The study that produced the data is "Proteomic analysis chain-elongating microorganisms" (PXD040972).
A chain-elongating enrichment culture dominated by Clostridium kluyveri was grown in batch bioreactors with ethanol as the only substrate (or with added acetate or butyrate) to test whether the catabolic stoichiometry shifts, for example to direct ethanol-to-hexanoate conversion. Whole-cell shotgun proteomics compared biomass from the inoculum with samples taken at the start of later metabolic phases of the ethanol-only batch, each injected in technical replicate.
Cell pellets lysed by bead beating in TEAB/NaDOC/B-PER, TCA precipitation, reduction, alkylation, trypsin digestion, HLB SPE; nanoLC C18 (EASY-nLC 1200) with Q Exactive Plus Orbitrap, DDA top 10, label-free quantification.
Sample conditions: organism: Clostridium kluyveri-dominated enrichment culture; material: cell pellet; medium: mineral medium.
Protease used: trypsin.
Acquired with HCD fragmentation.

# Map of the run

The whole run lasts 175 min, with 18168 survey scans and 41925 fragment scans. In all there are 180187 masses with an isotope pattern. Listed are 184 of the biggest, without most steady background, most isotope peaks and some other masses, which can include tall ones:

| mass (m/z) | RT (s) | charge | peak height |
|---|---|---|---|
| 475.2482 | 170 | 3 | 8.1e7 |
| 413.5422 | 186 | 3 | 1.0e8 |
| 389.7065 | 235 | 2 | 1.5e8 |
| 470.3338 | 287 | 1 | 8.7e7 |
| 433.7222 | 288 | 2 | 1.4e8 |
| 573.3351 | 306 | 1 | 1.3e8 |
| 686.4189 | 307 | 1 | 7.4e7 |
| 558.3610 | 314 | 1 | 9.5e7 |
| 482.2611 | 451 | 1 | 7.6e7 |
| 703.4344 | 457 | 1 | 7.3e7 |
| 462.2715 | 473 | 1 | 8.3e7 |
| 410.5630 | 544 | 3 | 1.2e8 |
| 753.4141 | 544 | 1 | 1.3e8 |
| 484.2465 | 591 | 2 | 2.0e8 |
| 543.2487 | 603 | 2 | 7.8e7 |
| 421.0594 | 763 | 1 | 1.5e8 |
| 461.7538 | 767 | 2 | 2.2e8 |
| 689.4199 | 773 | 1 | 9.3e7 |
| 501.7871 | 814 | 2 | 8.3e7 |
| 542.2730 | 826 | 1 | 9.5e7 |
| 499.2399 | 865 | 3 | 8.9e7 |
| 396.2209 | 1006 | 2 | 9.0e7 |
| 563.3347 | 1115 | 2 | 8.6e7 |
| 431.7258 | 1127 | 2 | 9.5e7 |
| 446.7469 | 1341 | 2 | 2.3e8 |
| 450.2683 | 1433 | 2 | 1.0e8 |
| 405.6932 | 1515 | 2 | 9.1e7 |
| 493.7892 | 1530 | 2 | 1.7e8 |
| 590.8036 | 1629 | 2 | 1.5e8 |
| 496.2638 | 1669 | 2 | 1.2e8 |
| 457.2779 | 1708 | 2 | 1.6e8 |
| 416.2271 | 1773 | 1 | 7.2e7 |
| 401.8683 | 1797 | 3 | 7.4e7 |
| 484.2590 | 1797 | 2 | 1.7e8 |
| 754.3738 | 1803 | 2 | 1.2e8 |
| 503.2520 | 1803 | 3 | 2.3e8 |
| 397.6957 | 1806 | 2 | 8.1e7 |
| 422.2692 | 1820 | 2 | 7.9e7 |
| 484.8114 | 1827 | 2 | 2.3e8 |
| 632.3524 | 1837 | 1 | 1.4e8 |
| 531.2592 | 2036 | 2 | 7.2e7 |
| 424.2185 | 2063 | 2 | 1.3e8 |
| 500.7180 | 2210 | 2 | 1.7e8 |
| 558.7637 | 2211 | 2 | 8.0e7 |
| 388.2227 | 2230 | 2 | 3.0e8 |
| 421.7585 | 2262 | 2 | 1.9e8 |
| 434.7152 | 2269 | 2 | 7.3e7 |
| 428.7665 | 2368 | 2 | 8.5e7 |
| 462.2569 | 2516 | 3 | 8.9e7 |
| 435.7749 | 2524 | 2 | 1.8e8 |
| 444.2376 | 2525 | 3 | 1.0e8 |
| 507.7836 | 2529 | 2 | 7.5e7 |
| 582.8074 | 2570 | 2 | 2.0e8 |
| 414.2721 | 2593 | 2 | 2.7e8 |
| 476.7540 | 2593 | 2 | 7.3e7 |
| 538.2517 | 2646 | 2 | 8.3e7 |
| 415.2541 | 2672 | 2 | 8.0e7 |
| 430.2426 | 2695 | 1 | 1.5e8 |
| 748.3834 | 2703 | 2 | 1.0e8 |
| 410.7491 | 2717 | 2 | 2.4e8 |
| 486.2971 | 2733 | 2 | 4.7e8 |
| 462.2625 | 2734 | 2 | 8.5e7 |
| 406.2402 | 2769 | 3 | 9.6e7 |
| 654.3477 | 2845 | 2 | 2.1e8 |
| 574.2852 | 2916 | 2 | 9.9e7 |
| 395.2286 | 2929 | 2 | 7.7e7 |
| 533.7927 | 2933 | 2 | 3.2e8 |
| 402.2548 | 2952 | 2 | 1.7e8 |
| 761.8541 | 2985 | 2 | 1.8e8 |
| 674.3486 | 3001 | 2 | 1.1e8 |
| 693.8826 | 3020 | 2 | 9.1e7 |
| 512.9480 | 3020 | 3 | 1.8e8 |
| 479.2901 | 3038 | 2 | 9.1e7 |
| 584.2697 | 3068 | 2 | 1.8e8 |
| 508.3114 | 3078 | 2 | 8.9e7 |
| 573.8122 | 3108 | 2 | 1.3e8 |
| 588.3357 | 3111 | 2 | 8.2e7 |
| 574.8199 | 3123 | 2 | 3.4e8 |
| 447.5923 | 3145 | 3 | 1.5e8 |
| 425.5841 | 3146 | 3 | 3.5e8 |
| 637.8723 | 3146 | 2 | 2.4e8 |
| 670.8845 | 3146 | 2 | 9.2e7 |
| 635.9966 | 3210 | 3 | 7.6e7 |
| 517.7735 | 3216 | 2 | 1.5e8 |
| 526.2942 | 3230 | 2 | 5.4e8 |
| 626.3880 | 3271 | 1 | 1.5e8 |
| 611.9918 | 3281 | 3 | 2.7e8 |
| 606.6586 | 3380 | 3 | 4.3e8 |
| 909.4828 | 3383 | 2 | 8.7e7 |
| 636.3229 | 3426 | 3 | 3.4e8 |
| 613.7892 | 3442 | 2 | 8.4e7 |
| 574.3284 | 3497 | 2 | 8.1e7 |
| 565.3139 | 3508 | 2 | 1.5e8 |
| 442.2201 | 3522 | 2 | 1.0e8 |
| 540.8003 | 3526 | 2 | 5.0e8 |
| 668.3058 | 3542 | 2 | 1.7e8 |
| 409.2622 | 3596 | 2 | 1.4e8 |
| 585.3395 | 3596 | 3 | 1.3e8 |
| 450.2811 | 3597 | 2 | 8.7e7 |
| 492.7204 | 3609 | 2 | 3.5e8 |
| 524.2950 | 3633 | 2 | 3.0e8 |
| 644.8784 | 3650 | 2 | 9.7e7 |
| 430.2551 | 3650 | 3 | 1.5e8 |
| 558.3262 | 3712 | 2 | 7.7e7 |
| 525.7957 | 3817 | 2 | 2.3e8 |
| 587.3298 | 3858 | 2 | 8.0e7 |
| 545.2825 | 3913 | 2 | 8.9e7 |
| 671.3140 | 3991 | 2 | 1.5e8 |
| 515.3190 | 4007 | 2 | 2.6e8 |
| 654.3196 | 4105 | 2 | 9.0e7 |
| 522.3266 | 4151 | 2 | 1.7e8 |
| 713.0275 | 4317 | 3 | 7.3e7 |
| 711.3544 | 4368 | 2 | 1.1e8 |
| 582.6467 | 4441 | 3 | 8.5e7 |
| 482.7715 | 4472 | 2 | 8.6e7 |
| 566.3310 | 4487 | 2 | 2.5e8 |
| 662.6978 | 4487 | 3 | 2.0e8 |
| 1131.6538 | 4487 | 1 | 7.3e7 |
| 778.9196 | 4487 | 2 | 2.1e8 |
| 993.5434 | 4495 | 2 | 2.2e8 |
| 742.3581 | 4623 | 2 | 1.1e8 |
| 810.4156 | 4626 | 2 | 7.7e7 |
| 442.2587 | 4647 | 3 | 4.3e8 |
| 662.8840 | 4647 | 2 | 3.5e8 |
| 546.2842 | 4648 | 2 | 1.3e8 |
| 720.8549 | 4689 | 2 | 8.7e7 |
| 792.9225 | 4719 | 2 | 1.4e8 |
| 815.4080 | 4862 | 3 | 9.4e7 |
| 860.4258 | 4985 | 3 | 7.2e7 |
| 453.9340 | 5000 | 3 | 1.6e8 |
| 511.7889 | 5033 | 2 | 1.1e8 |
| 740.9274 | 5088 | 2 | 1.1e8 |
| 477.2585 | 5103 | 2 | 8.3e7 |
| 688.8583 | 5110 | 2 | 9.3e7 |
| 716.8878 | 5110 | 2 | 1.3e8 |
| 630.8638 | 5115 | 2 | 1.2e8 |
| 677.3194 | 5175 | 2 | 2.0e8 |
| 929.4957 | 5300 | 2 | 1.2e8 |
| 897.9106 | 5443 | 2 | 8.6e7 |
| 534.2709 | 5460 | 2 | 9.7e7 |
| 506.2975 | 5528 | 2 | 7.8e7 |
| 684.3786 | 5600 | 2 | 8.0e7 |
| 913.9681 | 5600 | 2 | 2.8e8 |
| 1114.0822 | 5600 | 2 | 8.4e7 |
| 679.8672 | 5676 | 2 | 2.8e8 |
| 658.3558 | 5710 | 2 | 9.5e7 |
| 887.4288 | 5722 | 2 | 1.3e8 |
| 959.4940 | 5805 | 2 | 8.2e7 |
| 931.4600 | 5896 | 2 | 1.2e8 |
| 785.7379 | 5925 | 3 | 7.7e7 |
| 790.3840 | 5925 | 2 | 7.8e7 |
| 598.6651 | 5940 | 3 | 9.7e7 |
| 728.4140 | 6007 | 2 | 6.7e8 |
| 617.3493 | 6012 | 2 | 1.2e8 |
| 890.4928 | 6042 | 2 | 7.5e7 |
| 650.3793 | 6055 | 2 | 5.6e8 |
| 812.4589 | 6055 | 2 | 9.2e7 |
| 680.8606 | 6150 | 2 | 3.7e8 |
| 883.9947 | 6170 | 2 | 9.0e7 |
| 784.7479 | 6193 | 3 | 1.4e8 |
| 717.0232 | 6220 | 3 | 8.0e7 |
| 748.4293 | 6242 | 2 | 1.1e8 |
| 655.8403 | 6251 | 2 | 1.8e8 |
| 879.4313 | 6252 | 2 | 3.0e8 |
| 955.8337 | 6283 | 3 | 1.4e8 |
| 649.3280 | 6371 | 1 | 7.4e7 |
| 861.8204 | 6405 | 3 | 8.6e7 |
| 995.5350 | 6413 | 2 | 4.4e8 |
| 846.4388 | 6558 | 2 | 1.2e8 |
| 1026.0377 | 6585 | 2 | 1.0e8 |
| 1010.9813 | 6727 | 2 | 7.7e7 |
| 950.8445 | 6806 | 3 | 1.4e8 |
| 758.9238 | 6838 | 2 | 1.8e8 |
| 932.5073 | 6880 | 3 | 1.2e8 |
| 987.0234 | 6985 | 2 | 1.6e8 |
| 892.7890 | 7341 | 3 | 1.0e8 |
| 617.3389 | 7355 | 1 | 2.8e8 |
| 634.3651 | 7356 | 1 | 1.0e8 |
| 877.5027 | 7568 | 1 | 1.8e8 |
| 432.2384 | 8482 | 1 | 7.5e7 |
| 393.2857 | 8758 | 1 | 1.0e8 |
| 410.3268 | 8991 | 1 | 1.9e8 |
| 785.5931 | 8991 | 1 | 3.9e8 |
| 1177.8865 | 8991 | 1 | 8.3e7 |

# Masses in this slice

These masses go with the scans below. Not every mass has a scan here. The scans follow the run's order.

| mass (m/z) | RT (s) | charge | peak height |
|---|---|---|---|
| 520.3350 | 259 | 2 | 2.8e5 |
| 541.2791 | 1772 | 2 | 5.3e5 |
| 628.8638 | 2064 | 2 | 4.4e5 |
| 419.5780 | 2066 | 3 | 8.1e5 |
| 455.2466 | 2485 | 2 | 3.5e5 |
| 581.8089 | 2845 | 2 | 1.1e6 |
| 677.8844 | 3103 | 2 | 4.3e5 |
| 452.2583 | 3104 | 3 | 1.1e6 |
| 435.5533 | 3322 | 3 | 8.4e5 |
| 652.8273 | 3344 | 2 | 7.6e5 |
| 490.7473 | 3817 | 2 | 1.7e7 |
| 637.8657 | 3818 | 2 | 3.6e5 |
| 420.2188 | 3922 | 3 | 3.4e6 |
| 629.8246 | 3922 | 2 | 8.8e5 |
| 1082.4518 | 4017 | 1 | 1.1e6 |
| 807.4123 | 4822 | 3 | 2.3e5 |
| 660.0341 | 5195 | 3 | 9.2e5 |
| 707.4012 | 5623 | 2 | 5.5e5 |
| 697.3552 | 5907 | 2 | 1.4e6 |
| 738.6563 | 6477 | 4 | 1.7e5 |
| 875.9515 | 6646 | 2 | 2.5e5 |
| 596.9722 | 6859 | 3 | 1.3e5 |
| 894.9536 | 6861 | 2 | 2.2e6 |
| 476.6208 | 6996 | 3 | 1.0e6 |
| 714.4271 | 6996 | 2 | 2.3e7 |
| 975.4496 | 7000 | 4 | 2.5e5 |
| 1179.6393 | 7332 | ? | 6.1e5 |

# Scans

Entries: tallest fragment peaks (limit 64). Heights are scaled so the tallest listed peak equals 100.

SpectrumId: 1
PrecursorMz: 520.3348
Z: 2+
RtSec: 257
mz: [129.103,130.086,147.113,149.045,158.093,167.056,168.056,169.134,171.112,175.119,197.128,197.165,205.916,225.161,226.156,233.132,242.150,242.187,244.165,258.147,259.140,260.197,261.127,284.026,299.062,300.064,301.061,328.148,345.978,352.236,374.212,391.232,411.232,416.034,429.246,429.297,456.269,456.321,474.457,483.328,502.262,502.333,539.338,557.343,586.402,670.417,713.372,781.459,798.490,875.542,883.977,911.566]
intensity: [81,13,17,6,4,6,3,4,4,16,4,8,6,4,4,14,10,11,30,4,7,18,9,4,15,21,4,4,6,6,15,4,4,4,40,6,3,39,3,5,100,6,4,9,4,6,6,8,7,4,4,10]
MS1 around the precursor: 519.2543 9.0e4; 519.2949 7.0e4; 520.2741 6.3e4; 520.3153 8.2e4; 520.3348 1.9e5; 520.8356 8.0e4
Leading candidate: KLQLKPGQK 0.99
Fragment matches:
y1-H2O: 129.103
y1-NH3: 130.086
y1: 147.113
b2-NH3: 225.161
b2: 242.187
y2-NH3: 258.147
b3-H2O: 352.236
y7-NH3²⁺: 391.232
y4-H2O: 411.232
y4: 429.246
b4: 483.328
y5: 557.343
y6: 670.417
y7-NH3: 781.459
y7: 798.490
b8-H2O: 875.542
y8: 911.566

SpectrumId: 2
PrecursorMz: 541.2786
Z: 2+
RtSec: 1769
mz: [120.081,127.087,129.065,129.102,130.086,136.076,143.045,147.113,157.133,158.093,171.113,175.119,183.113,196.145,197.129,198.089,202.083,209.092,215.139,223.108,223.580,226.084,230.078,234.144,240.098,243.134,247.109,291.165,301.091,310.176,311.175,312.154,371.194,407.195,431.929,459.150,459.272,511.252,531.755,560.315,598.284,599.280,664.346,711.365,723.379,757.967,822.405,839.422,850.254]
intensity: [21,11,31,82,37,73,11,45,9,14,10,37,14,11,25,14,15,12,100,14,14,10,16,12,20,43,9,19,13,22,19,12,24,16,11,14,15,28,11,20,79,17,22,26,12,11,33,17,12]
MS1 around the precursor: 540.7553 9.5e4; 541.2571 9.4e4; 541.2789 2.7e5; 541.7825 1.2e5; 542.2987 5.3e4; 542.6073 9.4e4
Leading candidate: LEQISSNYK 0.95
Fragment matches:
y1-H2O: 129.102
y1-NH3: 130.086
imm(Y): 136.076
y1: 147.113
internal SN: 202.083
a2: 215.139
b2: 243.134
y2: 310.176
b3: 371.194
y3-NH3: 407.195
y4: 511.252
y5: 598.284
y6: 711.365
y7-NH3: 822.405
y7: 839.422

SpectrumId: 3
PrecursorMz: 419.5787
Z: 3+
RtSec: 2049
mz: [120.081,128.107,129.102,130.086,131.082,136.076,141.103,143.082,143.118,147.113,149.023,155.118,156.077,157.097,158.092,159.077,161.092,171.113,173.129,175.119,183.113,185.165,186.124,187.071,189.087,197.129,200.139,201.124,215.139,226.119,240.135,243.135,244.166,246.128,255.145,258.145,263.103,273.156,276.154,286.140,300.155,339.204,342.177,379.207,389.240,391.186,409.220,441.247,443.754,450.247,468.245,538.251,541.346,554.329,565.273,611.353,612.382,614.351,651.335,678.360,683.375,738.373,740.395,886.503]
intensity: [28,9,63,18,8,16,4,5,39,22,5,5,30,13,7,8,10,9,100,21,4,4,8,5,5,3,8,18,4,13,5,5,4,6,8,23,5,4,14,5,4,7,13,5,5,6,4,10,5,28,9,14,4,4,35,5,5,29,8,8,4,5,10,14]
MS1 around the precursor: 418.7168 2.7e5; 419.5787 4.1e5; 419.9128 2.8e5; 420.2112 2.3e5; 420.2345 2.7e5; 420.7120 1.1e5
Leading candidate: SLGISGKPQIEK 0.99
Fragment matches:
y1-H2O: 129.102
y1-NH3: 130.086
y1: 147.113
a2: 173.129
b2-H2O: 183.113
b2: 201.124
b3-H2O: 240.135
internal SGK-H2O: 255.145
b3: 258.145
internal SGK: 273.156
y2: 276.154
internal PQI: 339.204
y3: 389.240
y8²⁺: 443.754
internal PQIE: 468.245
y5: 614.351
y8: 886.503

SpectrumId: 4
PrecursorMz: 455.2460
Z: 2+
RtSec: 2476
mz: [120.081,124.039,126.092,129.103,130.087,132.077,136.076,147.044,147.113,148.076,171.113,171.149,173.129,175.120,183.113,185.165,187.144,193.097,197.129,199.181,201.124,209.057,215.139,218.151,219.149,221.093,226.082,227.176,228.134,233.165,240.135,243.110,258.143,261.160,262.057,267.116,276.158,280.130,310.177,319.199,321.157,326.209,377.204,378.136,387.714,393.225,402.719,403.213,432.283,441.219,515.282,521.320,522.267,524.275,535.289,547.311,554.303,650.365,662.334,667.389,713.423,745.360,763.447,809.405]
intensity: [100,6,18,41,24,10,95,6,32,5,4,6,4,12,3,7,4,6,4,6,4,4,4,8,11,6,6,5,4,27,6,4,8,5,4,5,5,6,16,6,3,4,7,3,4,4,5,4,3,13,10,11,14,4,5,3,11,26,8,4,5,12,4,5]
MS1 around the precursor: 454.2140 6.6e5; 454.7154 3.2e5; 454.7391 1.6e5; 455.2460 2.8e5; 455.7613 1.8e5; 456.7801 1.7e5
Leading candidate: NQLIMYK 0.85
Fragment matches:
y1-H2O: 129.103
y1-NH3: 130.087
imm(Y): 136.076
y1: 147.113
b2-NH3: 226.082
b2: 243.110
y2: 310.177
y3: 441.219
y4: 554.303
y5-NH3: 650.365
y5: 667.389

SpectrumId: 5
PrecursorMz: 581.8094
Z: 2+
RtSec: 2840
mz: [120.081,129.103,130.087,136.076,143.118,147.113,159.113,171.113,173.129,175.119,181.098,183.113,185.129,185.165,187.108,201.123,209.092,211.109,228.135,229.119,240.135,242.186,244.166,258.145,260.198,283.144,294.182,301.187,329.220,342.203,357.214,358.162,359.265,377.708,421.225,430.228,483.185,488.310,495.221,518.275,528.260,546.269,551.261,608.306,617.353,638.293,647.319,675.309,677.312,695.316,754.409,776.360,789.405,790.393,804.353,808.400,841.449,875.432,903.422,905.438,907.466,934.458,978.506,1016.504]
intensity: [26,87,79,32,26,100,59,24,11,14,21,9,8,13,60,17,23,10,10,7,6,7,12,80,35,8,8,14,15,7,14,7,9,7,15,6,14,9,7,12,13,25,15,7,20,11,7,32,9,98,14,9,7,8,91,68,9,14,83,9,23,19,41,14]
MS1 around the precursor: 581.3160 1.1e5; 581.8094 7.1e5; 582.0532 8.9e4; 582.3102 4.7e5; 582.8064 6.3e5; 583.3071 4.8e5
Leading candidate: [Gln->pyro-Glu]-QPLSHEEVIK 0.99
Fragment matches:
y1-H2O: 129.103
y1-NH3: 130.087
y1: 147.113
a2: 181.098
b2: 209.092
y2-H2O: 242.186
y2: 260.198
a3: 294.182
internal EVI: 342.203
internal EEV: 358.162
y3: 359.265
y6²⁺: 377.708
y7²⁺: 421.225
internal SHEE: 483.185
y4: 488.310
internal HEEV: 495.221
a5: 518.275
b5-H2O: 528.260
b5: 546.269
y5: 617.353
a6: 647.319
b6: 675.309
y6: 754.409
a7: 776.360
b7: 804.353
y7: 841.449
a8: 875.432
b8: 903.422
b9: 1016.504
Apparently also in the isolation window: SVAVLGSGTMSR, 2+, precursor 582.81. Ions: y1 175.119, b2 187.108, b3 258.145, b4 357.214, y5 551.261, y6 638.293, y7 695.316, y8 808.400, y9 907.466, y10 978.506

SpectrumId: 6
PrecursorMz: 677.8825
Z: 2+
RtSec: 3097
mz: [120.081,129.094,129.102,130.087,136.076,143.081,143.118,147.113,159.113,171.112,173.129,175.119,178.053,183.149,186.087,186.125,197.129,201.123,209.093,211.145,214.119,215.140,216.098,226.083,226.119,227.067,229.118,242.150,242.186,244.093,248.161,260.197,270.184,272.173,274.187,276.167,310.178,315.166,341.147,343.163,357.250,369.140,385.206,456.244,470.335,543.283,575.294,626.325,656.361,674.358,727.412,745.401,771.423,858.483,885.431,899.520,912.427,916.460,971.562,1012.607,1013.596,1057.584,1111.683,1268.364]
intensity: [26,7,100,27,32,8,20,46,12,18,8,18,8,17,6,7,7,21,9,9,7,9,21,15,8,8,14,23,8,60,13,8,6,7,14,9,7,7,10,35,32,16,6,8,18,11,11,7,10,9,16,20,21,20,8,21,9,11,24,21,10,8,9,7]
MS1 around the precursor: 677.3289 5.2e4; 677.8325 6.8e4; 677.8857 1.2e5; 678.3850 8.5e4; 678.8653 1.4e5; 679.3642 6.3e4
Leading candidate: NEVLKGEDLPIK 0.99
Fragment matches:
y1-H2O: 129.102
y1-NH3: 130.087
y1: 147.113
a2: 216.098
b2-H2O: 226.083
b2-NH3: 227.067
y2-H2O: 242.186
b2: 244.093
y2: 260.197
a3: 315.166
b3: 343.163
y3: 357.250
b4: 456.244
y4: 470.335
y7: 771.423
b8: 885.431
y8: 899.520
y9: 1012.607
y10: 1111.683

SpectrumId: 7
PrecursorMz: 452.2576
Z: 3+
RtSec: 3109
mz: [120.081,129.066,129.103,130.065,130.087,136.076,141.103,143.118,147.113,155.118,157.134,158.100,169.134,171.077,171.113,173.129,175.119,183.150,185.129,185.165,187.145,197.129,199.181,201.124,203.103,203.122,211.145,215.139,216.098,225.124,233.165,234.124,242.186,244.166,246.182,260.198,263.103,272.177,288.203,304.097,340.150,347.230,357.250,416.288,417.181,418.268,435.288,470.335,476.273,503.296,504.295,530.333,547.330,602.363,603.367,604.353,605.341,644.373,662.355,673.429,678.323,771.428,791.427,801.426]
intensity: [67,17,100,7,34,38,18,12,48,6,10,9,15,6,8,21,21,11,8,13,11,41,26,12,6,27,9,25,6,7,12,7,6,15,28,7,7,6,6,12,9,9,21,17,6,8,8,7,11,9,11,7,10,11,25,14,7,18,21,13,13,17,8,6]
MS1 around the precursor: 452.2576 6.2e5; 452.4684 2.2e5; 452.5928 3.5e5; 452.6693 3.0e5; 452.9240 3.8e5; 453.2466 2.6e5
The same neutral mass as scan 6, in a different charge state and at about the same time. The peaks in common include that scan's y1, y2, y3, y4 and y7.
Leading candidate: NEVLKGEDLPIK 0.90
Fragment matches:
y1-H2O: 129.103
y1-NH3: 130.087
y1: 147.113
a2: 216.098
y2-H2O: 242.186
y2: 260.198
y3: 357.250
y4: 470.335
y10-H2O²⁺: 547.330
y7: 771.428

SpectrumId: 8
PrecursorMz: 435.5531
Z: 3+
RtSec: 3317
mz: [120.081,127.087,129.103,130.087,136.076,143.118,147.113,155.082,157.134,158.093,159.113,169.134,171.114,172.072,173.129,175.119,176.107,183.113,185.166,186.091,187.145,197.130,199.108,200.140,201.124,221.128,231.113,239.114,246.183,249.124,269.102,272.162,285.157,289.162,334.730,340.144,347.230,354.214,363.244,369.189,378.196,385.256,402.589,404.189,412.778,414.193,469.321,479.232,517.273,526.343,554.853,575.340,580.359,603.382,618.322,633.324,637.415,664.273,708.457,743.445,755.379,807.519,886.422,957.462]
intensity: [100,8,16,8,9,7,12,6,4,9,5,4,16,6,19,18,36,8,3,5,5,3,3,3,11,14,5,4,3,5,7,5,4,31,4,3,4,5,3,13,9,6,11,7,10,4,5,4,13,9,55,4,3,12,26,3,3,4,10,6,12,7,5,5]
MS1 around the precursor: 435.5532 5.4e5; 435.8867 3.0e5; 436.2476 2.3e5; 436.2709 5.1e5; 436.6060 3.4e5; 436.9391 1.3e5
Leading candidate: FTVAMHTLDGGR 0.99
Fragment matches:
imm(F): 120.081
internal VA-CO: 143.118
y1-NH3: 158.093
internal VA: 171.114
internal TV-CO: 173.129
y1: 175.119
internal TV-H2O: 183.113
internal TV: 201.124
a2: 221.128
b2-H2O: 231.113
internal HT: 239.114
b2: 249.124
internal TVA: 272.162
y3: 289.162
internal AMH: 340.144
y7-H2O²⁺: 369.189
y7²⁺: 378.196
y4: 404.189
y9²⁺: 479.232
y5: 517.273
y6: 618.322
y7: 755.379
y8: 886.422
y9: 957.462

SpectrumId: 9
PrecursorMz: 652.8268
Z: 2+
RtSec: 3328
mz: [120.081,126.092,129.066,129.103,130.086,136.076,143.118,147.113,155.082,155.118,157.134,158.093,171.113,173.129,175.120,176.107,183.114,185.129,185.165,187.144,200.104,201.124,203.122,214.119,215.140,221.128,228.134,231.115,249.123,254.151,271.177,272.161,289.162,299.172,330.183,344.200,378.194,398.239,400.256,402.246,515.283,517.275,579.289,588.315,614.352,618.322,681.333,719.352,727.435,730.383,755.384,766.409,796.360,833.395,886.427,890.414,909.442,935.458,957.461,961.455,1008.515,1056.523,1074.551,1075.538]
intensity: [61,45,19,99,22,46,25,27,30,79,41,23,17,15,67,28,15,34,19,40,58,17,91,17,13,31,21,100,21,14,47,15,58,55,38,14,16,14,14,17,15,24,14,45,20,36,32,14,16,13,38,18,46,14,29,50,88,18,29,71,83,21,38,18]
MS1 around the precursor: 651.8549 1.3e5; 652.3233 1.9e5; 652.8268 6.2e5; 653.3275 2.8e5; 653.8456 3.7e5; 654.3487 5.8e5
Same neutral mass as scan 8, at another charge and at about the same time. Shared peaks include scan 8's y1, y3, y5, y6, y7, y7²⁺, y8 and y9.
Leading candidate: FTVAMHTLDGGR 0.99
Fragment matches:
imm(F): 120.081
y1-NH3: 158.093
y1: 175.120
a2: 221.128
b2-H2O: 231.115
b2: 249.123
internal TVA-H2O: 254.151
internal TVA: 272.161
y3: 289.162
b3-H2O: 330.183
y7²⁺: 378.194
y5: 517.275
y11²⁺: 579.289
y6: 618.322
y7: 755.384
y8: 886.427
y9: 957.461
y10: 1056.523

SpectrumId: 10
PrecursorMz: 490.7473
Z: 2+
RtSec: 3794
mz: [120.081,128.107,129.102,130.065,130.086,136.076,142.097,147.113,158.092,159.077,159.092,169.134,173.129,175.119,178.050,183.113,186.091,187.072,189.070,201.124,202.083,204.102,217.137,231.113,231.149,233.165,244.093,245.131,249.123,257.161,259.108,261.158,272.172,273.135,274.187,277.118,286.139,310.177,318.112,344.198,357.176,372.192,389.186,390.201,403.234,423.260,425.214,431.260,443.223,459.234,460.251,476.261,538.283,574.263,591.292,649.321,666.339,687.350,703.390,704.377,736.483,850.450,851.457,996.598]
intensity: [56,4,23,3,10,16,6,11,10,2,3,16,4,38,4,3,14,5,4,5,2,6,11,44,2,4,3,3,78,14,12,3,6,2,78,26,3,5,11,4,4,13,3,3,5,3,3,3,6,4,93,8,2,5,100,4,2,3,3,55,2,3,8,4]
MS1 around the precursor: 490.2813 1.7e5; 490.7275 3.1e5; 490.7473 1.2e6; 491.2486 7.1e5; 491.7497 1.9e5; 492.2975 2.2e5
Leading candidate: EFLMGEVR 0.99
Fragment matches:
imm(F): 120.081
y1-NH3: 158.092
internal GE-CO: 159.077
y1: 175.119
internal GE: 187.072
internal MG: 189.070
internal LM-CO: 217.137
internal FL-CO: 233.165
internal LM: 245.131
a2: 249.123
y2-NH3: 257.161
b2-H2O: 259.108
internal FL: 261.158
y2: 274.187
b2: 277.118
internal GEV: 286.139
internal MGE: 318.112
b3-H2O: 372.192
b3: 390.201
y3: 403.234
y4-NH3: 443.223
y4: 460.251
y5-NH3: 574.263
y5: 591.292
y6-NH3: 687.350
y6: 704.377

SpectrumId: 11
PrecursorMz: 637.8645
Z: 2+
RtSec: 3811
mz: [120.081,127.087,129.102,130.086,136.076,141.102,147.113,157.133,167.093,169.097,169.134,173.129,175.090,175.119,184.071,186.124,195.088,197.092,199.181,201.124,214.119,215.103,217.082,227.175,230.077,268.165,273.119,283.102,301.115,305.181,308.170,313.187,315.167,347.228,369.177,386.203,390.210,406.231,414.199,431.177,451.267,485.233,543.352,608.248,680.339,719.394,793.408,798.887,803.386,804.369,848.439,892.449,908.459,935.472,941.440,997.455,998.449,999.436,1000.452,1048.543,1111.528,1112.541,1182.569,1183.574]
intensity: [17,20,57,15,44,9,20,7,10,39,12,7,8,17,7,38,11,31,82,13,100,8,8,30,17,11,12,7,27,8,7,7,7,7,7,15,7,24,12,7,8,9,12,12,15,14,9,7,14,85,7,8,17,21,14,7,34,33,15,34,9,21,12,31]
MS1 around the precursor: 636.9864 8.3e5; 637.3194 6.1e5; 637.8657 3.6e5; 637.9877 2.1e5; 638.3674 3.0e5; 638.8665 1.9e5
Leading candidate: IIISEDVVTTGK 0.99
Fragment matches:
y1-H2O: 129.102
y1-NH3: 130.086
y1: 147.113
y2-H2O: 186.124
a2: 199.181
b2: 227.175
y3: 305.181
y4: 406.231
internal SEDV: 431.177
y7: 719.394
y8: 848.439
y9: 935.472
y10: 1048.543

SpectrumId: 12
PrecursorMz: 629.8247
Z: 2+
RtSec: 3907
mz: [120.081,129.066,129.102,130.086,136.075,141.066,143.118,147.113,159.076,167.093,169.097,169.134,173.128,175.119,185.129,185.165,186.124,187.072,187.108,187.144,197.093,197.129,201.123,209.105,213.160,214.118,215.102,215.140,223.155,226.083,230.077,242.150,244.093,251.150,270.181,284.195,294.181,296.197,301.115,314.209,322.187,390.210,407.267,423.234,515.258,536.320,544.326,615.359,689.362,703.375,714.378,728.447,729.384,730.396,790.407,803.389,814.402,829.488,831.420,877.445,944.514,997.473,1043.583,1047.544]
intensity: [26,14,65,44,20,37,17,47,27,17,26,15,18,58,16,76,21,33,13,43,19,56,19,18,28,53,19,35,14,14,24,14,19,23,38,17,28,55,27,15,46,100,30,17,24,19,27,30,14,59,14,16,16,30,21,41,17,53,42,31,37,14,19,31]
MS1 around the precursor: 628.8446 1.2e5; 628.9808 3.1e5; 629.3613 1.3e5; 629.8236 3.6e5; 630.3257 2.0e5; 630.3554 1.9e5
Leading candidate: ADNETLAHLFK 0.99
Fragment matches:
imm(F): 120.081
y1-H2O: 129.102
y1-NH3: 130.086
y1: 147.113
a2: 159.076
b2: 187.072
y2: 294.181
b3: 301.115
internal LAH: 322.187
y3: 407.267
internal TLAH: 423.234
y4: 544.326
y5: 615.359
y6: 728.447
y7: 829.488

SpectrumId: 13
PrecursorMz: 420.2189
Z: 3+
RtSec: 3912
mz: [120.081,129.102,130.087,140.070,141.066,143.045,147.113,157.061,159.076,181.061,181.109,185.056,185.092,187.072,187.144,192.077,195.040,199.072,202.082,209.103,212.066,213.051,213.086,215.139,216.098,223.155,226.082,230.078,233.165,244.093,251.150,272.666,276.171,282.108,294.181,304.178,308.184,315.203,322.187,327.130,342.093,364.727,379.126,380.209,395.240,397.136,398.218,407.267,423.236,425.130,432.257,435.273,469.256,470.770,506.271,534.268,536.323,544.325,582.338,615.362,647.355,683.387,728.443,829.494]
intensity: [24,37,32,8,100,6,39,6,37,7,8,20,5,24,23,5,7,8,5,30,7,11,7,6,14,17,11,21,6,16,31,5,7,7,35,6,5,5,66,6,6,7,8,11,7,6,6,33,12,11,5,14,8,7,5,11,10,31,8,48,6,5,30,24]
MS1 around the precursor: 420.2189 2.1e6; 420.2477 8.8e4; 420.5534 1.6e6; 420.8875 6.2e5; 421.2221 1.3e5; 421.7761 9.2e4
The same neutral mass as scan 12, in a different charge state and at about the same time. Shared peaks include scan 12's b2, y1, y2, y3, y4, y5, y6 and y7.
Leading candidate: ADNETLAHLFK 0.99
Fragment matches:
imm(F): 120.081
y1-H2O: 129.102
y1-NH3: 130.087
y1: 147.113
a2: 159.076
b2: 187.072
y4²⁺: 272.666
y2-H2O: 276.171
y2: 294.181
y5²⁺: 308.184
internal LAH: 322.187
y6²⁺: 364.727
internal HLF: 398.218
y3: 407.267
internal TLAH: 423.236
internal LAHL: 435.273
internal AHLF: 469.256
y8-H2O²⁺: 470.770
y4: 544.325
y5: 615.362
y6: 728.443
y7: 829.494

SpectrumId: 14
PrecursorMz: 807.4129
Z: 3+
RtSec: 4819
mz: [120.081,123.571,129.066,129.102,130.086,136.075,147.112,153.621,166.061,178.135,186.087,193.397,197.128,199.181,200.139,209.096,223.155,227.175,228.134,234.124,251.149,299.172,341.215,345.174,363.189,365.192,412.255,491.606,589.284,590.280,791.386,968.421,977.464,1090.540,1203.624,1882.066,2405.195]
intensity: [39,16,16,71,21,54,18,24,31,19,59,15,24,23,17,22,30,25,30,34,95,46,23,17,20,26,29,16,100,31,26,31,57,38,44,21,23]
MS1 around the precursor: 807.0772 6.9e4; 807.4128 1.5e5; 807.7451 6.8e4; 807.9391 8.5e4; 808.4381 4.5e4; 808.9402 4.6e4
Leading candidate: IHNLILNYKNDIYTDPESEK picked at isotope +1 0.85
Fragment matches:
y1-H2O: 129.102
y1-NH3: 130.086
imm(Y): 136.075
y1: 147.112
a2: 223.155
b2: 251.149
internal NLI: 341.215
y3-H2O: 345.174
y3: 363.189
b3: 365.192
y5: 589.284
y8: 968.421

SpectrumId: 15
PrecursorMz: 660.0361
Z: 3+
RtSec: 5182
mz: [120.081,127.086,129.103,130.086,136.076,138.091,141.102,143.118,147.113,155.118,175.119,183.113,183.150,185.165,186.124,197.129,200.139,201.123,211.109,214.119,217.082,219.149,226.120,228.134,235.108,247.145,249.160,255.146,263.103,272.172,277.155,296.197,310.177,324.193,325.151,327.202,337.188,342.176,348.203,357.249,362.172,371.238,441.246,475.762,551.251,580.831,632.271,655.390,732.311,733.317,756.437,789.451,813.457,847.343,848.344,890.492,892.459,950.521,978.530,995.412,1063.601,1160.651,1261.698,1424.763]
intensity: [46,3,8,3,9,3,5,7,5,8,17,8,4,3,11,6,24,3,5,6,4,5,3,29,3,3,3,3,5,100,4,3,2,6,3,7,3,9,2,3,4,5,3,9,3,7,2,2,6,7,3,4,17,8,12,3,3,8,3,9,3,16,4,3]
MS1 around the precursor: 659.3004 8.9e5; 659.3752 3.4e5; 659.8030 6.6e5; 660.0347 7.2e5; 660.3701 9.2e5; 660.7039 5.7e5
Leading candidate: NLNVIYTPLHGTGNIPVR 0.95
Fragment matches:
imm(Y): 136.076
y1: 175.119
y3²⁺: 186.124
a2: 200.139
b2-NH3: 211.109
b2: 228.134
b3-NH3: 325.151
internal LNV: 327.202
b3: 342.176
internal PLH: 348.203
internal YTP: 362.172
y3: 371.238
b4: 441.246
y9²⁺: 475.762
y11²⁺: 580.831
y6: 655.390
y7: 756.437
y8: 813.457
y9: 950.521
y10: 1063.601
y11: 1160.651
y12: 1261.698
y13: 1424.763

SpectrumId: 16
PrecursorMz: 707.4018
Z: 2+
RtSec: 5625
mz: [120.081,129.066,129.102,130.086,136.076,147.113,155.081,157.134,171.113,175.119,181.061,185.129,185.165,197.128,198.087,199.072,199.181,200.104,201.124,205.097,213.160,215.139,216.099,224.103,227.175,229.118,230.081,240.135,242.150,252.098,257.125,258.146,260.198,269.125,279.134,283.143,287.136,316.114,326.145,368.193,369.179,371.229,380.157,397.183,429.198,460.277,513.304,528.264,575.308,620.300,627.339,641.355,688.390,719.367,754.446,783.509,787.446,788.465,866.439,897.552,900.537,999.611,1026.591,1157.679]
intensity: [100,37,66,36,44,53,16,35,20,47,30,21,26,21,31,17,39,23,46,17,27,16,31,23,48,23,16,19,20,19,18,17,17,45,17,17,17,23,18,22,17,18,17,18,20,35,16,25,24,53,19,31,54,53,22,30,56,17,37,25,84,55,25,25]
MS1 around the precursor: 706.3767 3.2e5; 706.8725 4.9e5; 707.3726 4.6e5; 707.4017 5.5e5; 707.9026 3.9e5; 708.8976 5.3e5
Leading candidate: GAQSAVLVIDEAIK 0.99
Fragment matches:
b2: 129.066
y1-H2O: 129.102
y1-NH3: 130.086
y1: 147.113
internal SAV-H2O: 240.135
b3: 257.125
internal SAV: 258.146
y2: 260.198
internal AQS-H2O: 269.125
internal AQS: 287.136
internal DEA: 316.114
b4-H2O: 326.145
internal SAVL: 371.229
b5-H2O: 397.183
internal IDEA: 429.198
y4: 460.277
y5: 575.308
b7: 627.339
y6: 688.390
y7: 787.446
y8: 900.537
y9: 999.611
y11: 1157.679

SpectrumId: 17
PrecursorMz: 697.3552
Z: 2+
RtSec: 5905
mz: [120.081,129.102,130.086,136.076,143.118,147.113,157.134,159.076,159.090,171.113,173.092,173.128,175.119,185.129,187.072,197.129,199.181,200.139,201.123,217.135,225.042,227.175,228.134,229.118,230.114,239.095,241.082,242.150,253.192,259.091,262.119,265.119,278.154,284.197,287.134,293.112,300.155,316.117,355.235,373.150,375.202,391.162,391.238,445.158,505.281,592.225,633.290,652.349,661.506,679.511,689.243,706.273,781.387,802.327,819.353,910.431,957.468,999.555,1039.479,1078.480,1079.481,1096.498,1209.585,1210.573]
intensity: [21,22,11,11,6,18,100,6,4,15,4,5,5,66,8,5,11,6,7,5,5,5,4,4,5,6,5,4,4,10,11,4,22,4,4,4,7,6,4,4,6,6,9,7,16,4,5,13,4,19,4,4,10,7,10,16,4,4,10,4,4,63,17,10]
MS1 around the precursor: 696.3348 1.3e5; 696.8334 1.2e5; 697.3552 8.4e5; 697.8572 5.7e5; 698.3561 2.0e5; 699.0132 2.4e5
Leading candidate: ALIGEEEFNIMK 0.99
Fragment matches:
imm(F): 120.081
y1-H2O: 129.102
y1-NH3: 130.086
internal IG-CO: 143.118
y1: 147.113
a2: 157.134
internal GE-CO: 159.076
internal IG: 171.113
b2: 185.129
internal GE: 187.072
internal LI-CO: 199.181
internal NI-CO: 200.139
internal LI: 227.175
internal NI: 228.134
internal EE-H2O: 241.082
internal EE: 259.091
internal FN: 262.119
y2: 278.154
internal LIG: 284.197
internal IGE: 300.155
b4: 355.235
internal EFN-H2O: 373.150
internal FNI: 375.202
internal EFN: 391.162
y3: 391.238
internal GEEE: 445.158
y4: 505.281
y5: 652.349
y6: 781.387
y7: 910.431
y8: 1039.479
y9-H2O: 1078.480
y9-NH3: 1079.481
y9: 1096.498
y10: 1209.585

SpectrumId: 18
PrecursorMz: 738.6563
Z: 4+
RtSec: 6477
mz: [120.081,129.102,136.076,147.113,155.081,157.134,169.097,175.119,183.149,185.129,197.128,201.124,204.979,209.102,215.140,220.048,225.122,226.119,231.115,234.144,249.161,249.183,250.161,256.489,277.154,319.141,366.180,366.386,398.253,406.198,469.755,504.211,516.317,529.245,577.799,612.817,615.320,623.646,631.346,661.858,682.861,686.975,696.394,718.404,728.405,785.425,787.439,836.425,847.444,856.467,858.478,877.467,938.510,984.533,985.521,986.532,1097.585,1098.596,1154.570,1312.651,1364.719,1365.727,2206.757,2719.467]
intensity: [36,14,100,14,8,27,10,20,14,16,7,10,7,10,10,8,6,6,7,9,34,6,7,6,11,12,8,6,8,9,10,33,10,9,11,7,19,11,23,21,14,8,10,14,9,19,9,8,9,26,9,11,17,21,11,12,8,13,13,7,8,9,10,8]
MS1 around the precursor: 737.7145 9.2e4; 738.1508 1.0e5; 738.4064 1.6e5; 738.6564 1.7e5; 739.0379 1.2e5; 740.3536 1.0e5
Leading candidate: RAGIKPEQVDEVIFGNVIQAGLGQSPAR picked at isotope +2 0.75 or RAGIKPEQVDEVIFGNVIQAGVGQSLAR 0.10
The fragments do not clearly separate these candidates.
Fragment matches (best match):
imm(F): 120.081
y1: 175.119
internal FGN: 319.141
b4: 398.253
y6: 615.320
b12²⁺: 661.858
b13²⁺: 718.404
y7: 728.405
y8: 785.425
y9: 856.467
b16²⁺: 877.467
y10: 984.533

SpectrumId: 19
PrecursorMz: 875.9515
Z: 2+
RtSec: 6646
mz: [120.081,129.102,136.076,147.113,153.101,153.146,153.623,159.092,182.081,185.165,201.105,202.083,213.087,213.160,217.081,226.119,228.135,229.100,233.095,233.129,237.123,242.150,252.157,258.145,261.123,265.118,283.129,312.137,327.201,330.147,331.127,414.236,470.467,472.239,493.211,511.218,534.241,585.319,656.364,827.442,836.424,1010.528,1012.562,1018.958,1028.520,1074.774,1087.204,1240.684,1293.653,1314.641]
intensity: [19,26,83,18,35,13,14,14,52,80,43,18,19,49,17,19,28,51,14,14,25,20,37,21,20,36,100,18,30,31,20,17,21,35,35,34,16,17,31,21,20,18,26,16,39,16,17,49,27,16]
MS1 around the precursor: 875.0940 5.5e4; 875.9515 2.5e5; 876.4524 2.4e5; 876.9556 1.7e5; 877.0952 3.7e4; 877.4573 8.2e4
Leading candidate: VLNSELIKDIDPMTY 0.99
Fragment matches:
imm(Y): 136.076
y1: 182.081
a2: 185.165
internal PM-CO: 201.105
internal NS: 202.083
internal DP: 213.087
b2: 213.160
internal SE: 217.081
internal LN: 228.135
internal PM: 229.100
internal MT: 233.095
y2-H2O: 265.118
y2: 283.129
internal PMT-H2O: 312.137
b3: 327.201
internal PMT: 330.147
internal NSE: 331.127
b4: 414.236
internal KDID: 472.239
y4-H2O: 493.211
y4: 511.218
b6: 656.364
b9: 1012.562
b11: 1240.684

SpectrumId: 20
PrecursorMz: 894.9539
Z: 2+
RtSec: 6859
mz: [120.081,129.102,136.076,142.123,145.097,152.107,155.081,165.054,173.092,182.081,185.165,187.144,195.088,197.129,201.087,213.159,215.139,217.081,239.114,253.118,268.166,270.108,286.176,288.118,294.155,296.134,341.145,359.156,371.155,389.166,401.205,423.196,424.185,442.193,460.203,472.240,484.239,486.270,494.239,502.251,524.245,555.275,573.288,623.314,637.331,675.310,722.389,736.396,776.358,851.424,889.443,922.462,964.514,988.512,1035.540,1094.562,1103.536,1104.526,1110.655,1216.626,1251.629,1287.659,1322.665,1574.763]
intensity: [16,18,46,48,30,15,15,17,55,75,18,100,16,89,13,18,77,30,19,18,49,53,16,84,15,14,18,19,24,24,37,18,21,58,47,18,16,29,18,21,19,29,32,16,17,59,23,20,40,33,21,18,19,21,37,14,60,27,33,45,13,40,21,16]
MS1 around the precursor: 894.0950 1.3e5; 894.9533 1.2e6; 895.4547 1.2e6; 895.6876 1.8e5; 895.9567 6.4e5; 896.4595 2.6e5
Leading candidate: ITADTAIDVITHGVEAY 0.99
Fragment matches:
imm(Y): 136.076
internal TA-CO: 145.097
internal TA-H2O: 155.081
internal TA: 173.092
y1: 182.081
internal VI-CO: 185.165
a2: 187.144
internal HG: 195.088
b2-H2O: 197.129
internal EA: 201.087
internal VI: 213.159
b2: 215.139
internal DT: 217.081
internal TH: 239.114
y2: 253.118
b3-H2O: 268.166
internal TAD-H2O: 270.108
b3: 286.176
internal TAD: 288.118
internal HGV: 294.155
internal THG: 296.134
internal ADTA: 359.156
internal TADT: 389.166
b4: 401.205
internal HGVE: 423.196
b5-H2O: 484.239
b5: 502.251
b6-H2O: 555.275
b6: 573.288
y6: 675.310
y7: 776.358
y8: 889.443
y9: 988.512
y10: 1103.536
y11: 1216.626
y12: 1287.659
y15: 1574.763

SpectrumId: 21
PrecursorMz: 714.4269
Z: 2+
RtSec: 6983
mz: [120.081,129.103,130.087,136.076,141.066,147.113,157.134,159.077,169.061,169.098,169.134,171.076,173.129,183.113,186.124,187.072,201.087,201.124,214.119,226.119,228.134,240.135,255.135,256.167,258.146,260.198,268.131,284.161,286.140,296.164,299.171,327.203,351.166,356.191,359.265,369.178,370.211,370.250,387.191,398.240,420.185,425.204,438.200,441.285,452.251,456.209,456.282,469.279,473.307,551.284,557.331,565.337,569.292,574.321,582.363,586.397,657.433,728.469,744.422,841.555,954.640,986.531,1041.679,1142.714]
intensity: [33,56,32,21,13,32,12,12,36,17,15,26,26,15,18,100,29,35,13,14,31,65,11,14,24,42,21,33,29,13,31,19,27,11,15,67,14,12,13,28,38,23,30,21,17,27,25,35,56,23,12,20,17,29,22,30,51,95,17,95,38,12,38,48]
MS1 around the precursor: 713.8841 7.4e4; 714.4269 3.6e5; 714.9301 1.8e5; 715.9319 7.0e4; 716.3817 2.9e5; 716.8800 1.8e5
Leading candidate: EGVTSLIAAINVLK 0.99
Fragment matches:
y1-H2O: 129.103
y1-NH3: 130.087
y1: 147.113
a2: 159.077
b2-H2O: 169.061
internal VT-CO: 173.129
internal VT-H2O: 183.113
internal NV-CO: 186.124
b2: 187.072
internal VT: 201.124
internal NV: 214.119
internal IN: 228.134
internal IAA: 256.167
a3: 258.146
y2: 260.198
b3-H2O: 268.131
b3: 286.140
internal AIN: 299.171
internal INV: 327.203
y3: 359.265
b4-H2O: 369.178
internal AAIN: 370.211
b4: 387.191
internal AINV: 398.240
b5-H2O: 456.209
y4-NH3: 456.282
y4: 473.307
b6-H2O: 569.292
y5: 586.397
y6: 657.433
y7: 728.469
y8: 841.555
y9: 954.640
y10: 1041.679
y11: 1142.714

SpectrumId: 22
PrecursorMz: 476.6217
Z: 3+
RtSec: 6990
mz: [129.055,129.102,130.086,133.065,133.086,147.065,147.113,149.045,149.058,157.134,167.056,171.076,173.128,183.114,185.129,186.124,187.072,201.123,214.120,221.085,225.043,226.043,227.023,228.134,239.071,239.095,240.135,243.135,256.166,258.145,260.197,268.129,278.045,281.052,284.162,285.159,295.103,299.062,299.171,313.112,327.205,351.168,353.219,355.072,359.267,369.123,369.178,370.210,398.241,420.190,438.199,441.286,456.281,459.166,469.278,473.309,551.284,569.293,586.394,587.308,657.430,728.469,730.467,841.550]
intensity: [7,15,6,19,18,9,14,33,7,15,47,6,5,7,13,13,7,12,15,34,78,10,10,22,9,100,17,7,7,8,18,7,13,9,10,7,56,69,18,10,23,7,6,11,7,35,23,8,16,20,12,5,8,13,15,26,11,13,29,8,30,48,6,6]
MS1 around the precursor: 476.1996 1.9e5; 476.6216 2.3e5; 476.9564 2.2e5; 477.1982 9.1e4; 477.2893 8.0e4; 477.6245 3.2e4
Same neutral mass as scan 21, in a different charge state and at about the same time. Shared peaks include scan 21's y1, y2, y3, y4, y5, y6, y7 and y8.
Leading candidate: EGVTSLIAAINVLK 0.99
Fragment matches:
y1-H2O: 129.102
y1-NH3: 130.086
y1: 147.113
b2: 187.072
internal IAA: 256.166
a3: 258.145
y2: 260.197
b3-H2O: 268.129
internal AIN: 299.171
internal INV: 327.205
y3: 359.267
b4-H2O: 369.178
internal AAIN: 370.210
internal AINV: 398.241
y4-NH3: 456.281
y4: 473.309
b6-H2O: 569.293
y5: 586.394
b6: 587.308
y6: 657.430
y7: 728.469
y8: 841.550

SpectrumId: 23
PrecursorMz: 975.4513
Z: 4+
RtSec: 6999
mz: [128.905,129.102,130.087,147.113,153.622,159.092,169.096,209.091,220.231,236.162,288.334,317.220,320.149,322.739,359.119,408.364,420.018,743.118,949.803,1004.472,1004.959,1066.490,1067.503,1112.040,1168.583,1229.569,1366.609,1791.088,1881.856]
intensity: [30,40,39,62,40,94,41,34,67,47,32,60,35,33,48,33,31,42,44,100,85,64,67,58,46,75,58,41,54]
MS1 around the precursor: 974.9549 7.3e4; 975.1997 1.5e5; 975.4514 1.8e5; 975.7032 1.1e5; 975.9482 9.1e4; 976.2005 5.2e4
Leading candidate: DGSWDDGKLVEDNMLTISEGSPALHYGQQC[Carbamidomethyl]FEGLK picked at isotope +2 0.55
Fragment matches:
y1-H2O: 129.102
y1-NH3: 130.087
y1: 147.113
imm(W): 159.092
y3: 317.220
internal EDN: 359.119
y18²⁺: 1004.472
y9: 1066.490
y10: 1229.569
y11: 1366.609

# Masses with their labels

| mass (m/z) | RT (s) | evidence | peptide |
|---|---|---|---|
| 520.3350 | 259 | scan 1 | KLQLKPGQK |
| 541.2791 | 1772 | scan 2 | LEQISSNYK |
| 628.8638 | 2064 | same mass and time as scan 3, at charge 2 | SLGISGKPQIEK |
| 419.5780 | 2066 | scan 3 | SLGISGKPQIEK |
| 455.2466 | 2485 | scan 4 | NQLIMYK |
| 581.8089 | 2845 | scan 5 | [Gln->pyro-Glu]-QPLSHEEVIK |
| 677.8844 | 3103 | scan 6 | NEVLKGEDLPIK |
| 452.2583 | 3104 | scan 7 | NEVLKGEDLPIK |
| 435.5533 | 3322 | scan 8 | FTVAMHTLDGGR |
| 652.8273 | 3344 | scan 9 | FTVAMHTLDGGR |
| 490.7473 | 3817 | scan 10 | EFLMGEVR |
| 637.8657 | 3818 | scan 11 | IIISEDVVTTGK |
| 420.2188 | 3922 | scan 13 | ADNETLAHLFK |
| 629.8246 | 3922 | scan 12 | ADNETLAHLFK |
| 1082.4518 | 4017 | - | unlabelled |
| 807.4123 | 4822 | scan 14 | IHNLILNYKNDIYTDPESEK picked at isotope +1 |
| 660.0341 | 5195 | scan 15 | NLNVIYTPLHGTGNIPVR |
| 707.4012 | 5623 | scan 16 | GAQSAVLVIDEAIK |
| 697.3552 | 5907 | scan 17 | ALIGEEEFNIMK |
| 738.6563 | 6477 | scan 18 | RAGIKPEQVDEVIFGNVIQAGLGQSPAR picked at isotope +2 (uncertain) |
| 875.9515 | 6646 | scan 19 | VLNSELIKDIDPMTY |
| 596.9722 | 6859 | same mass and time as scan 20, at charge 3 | ITADTAIDVITHGVEAY |
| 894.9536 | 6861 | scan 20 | ITADTAIDVITHGVEAY |
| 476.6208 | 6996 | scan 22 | EGVTSLIAAINVLK |
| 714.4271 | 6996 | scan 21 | EGVTSLIAAINVLK |
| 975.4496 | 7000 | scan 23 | DGSWDDGKLVEDNMLTISEGSPALHYGQQC[Carbamidomethyl]FEGLK picked at isotope +2 (uncertain) |
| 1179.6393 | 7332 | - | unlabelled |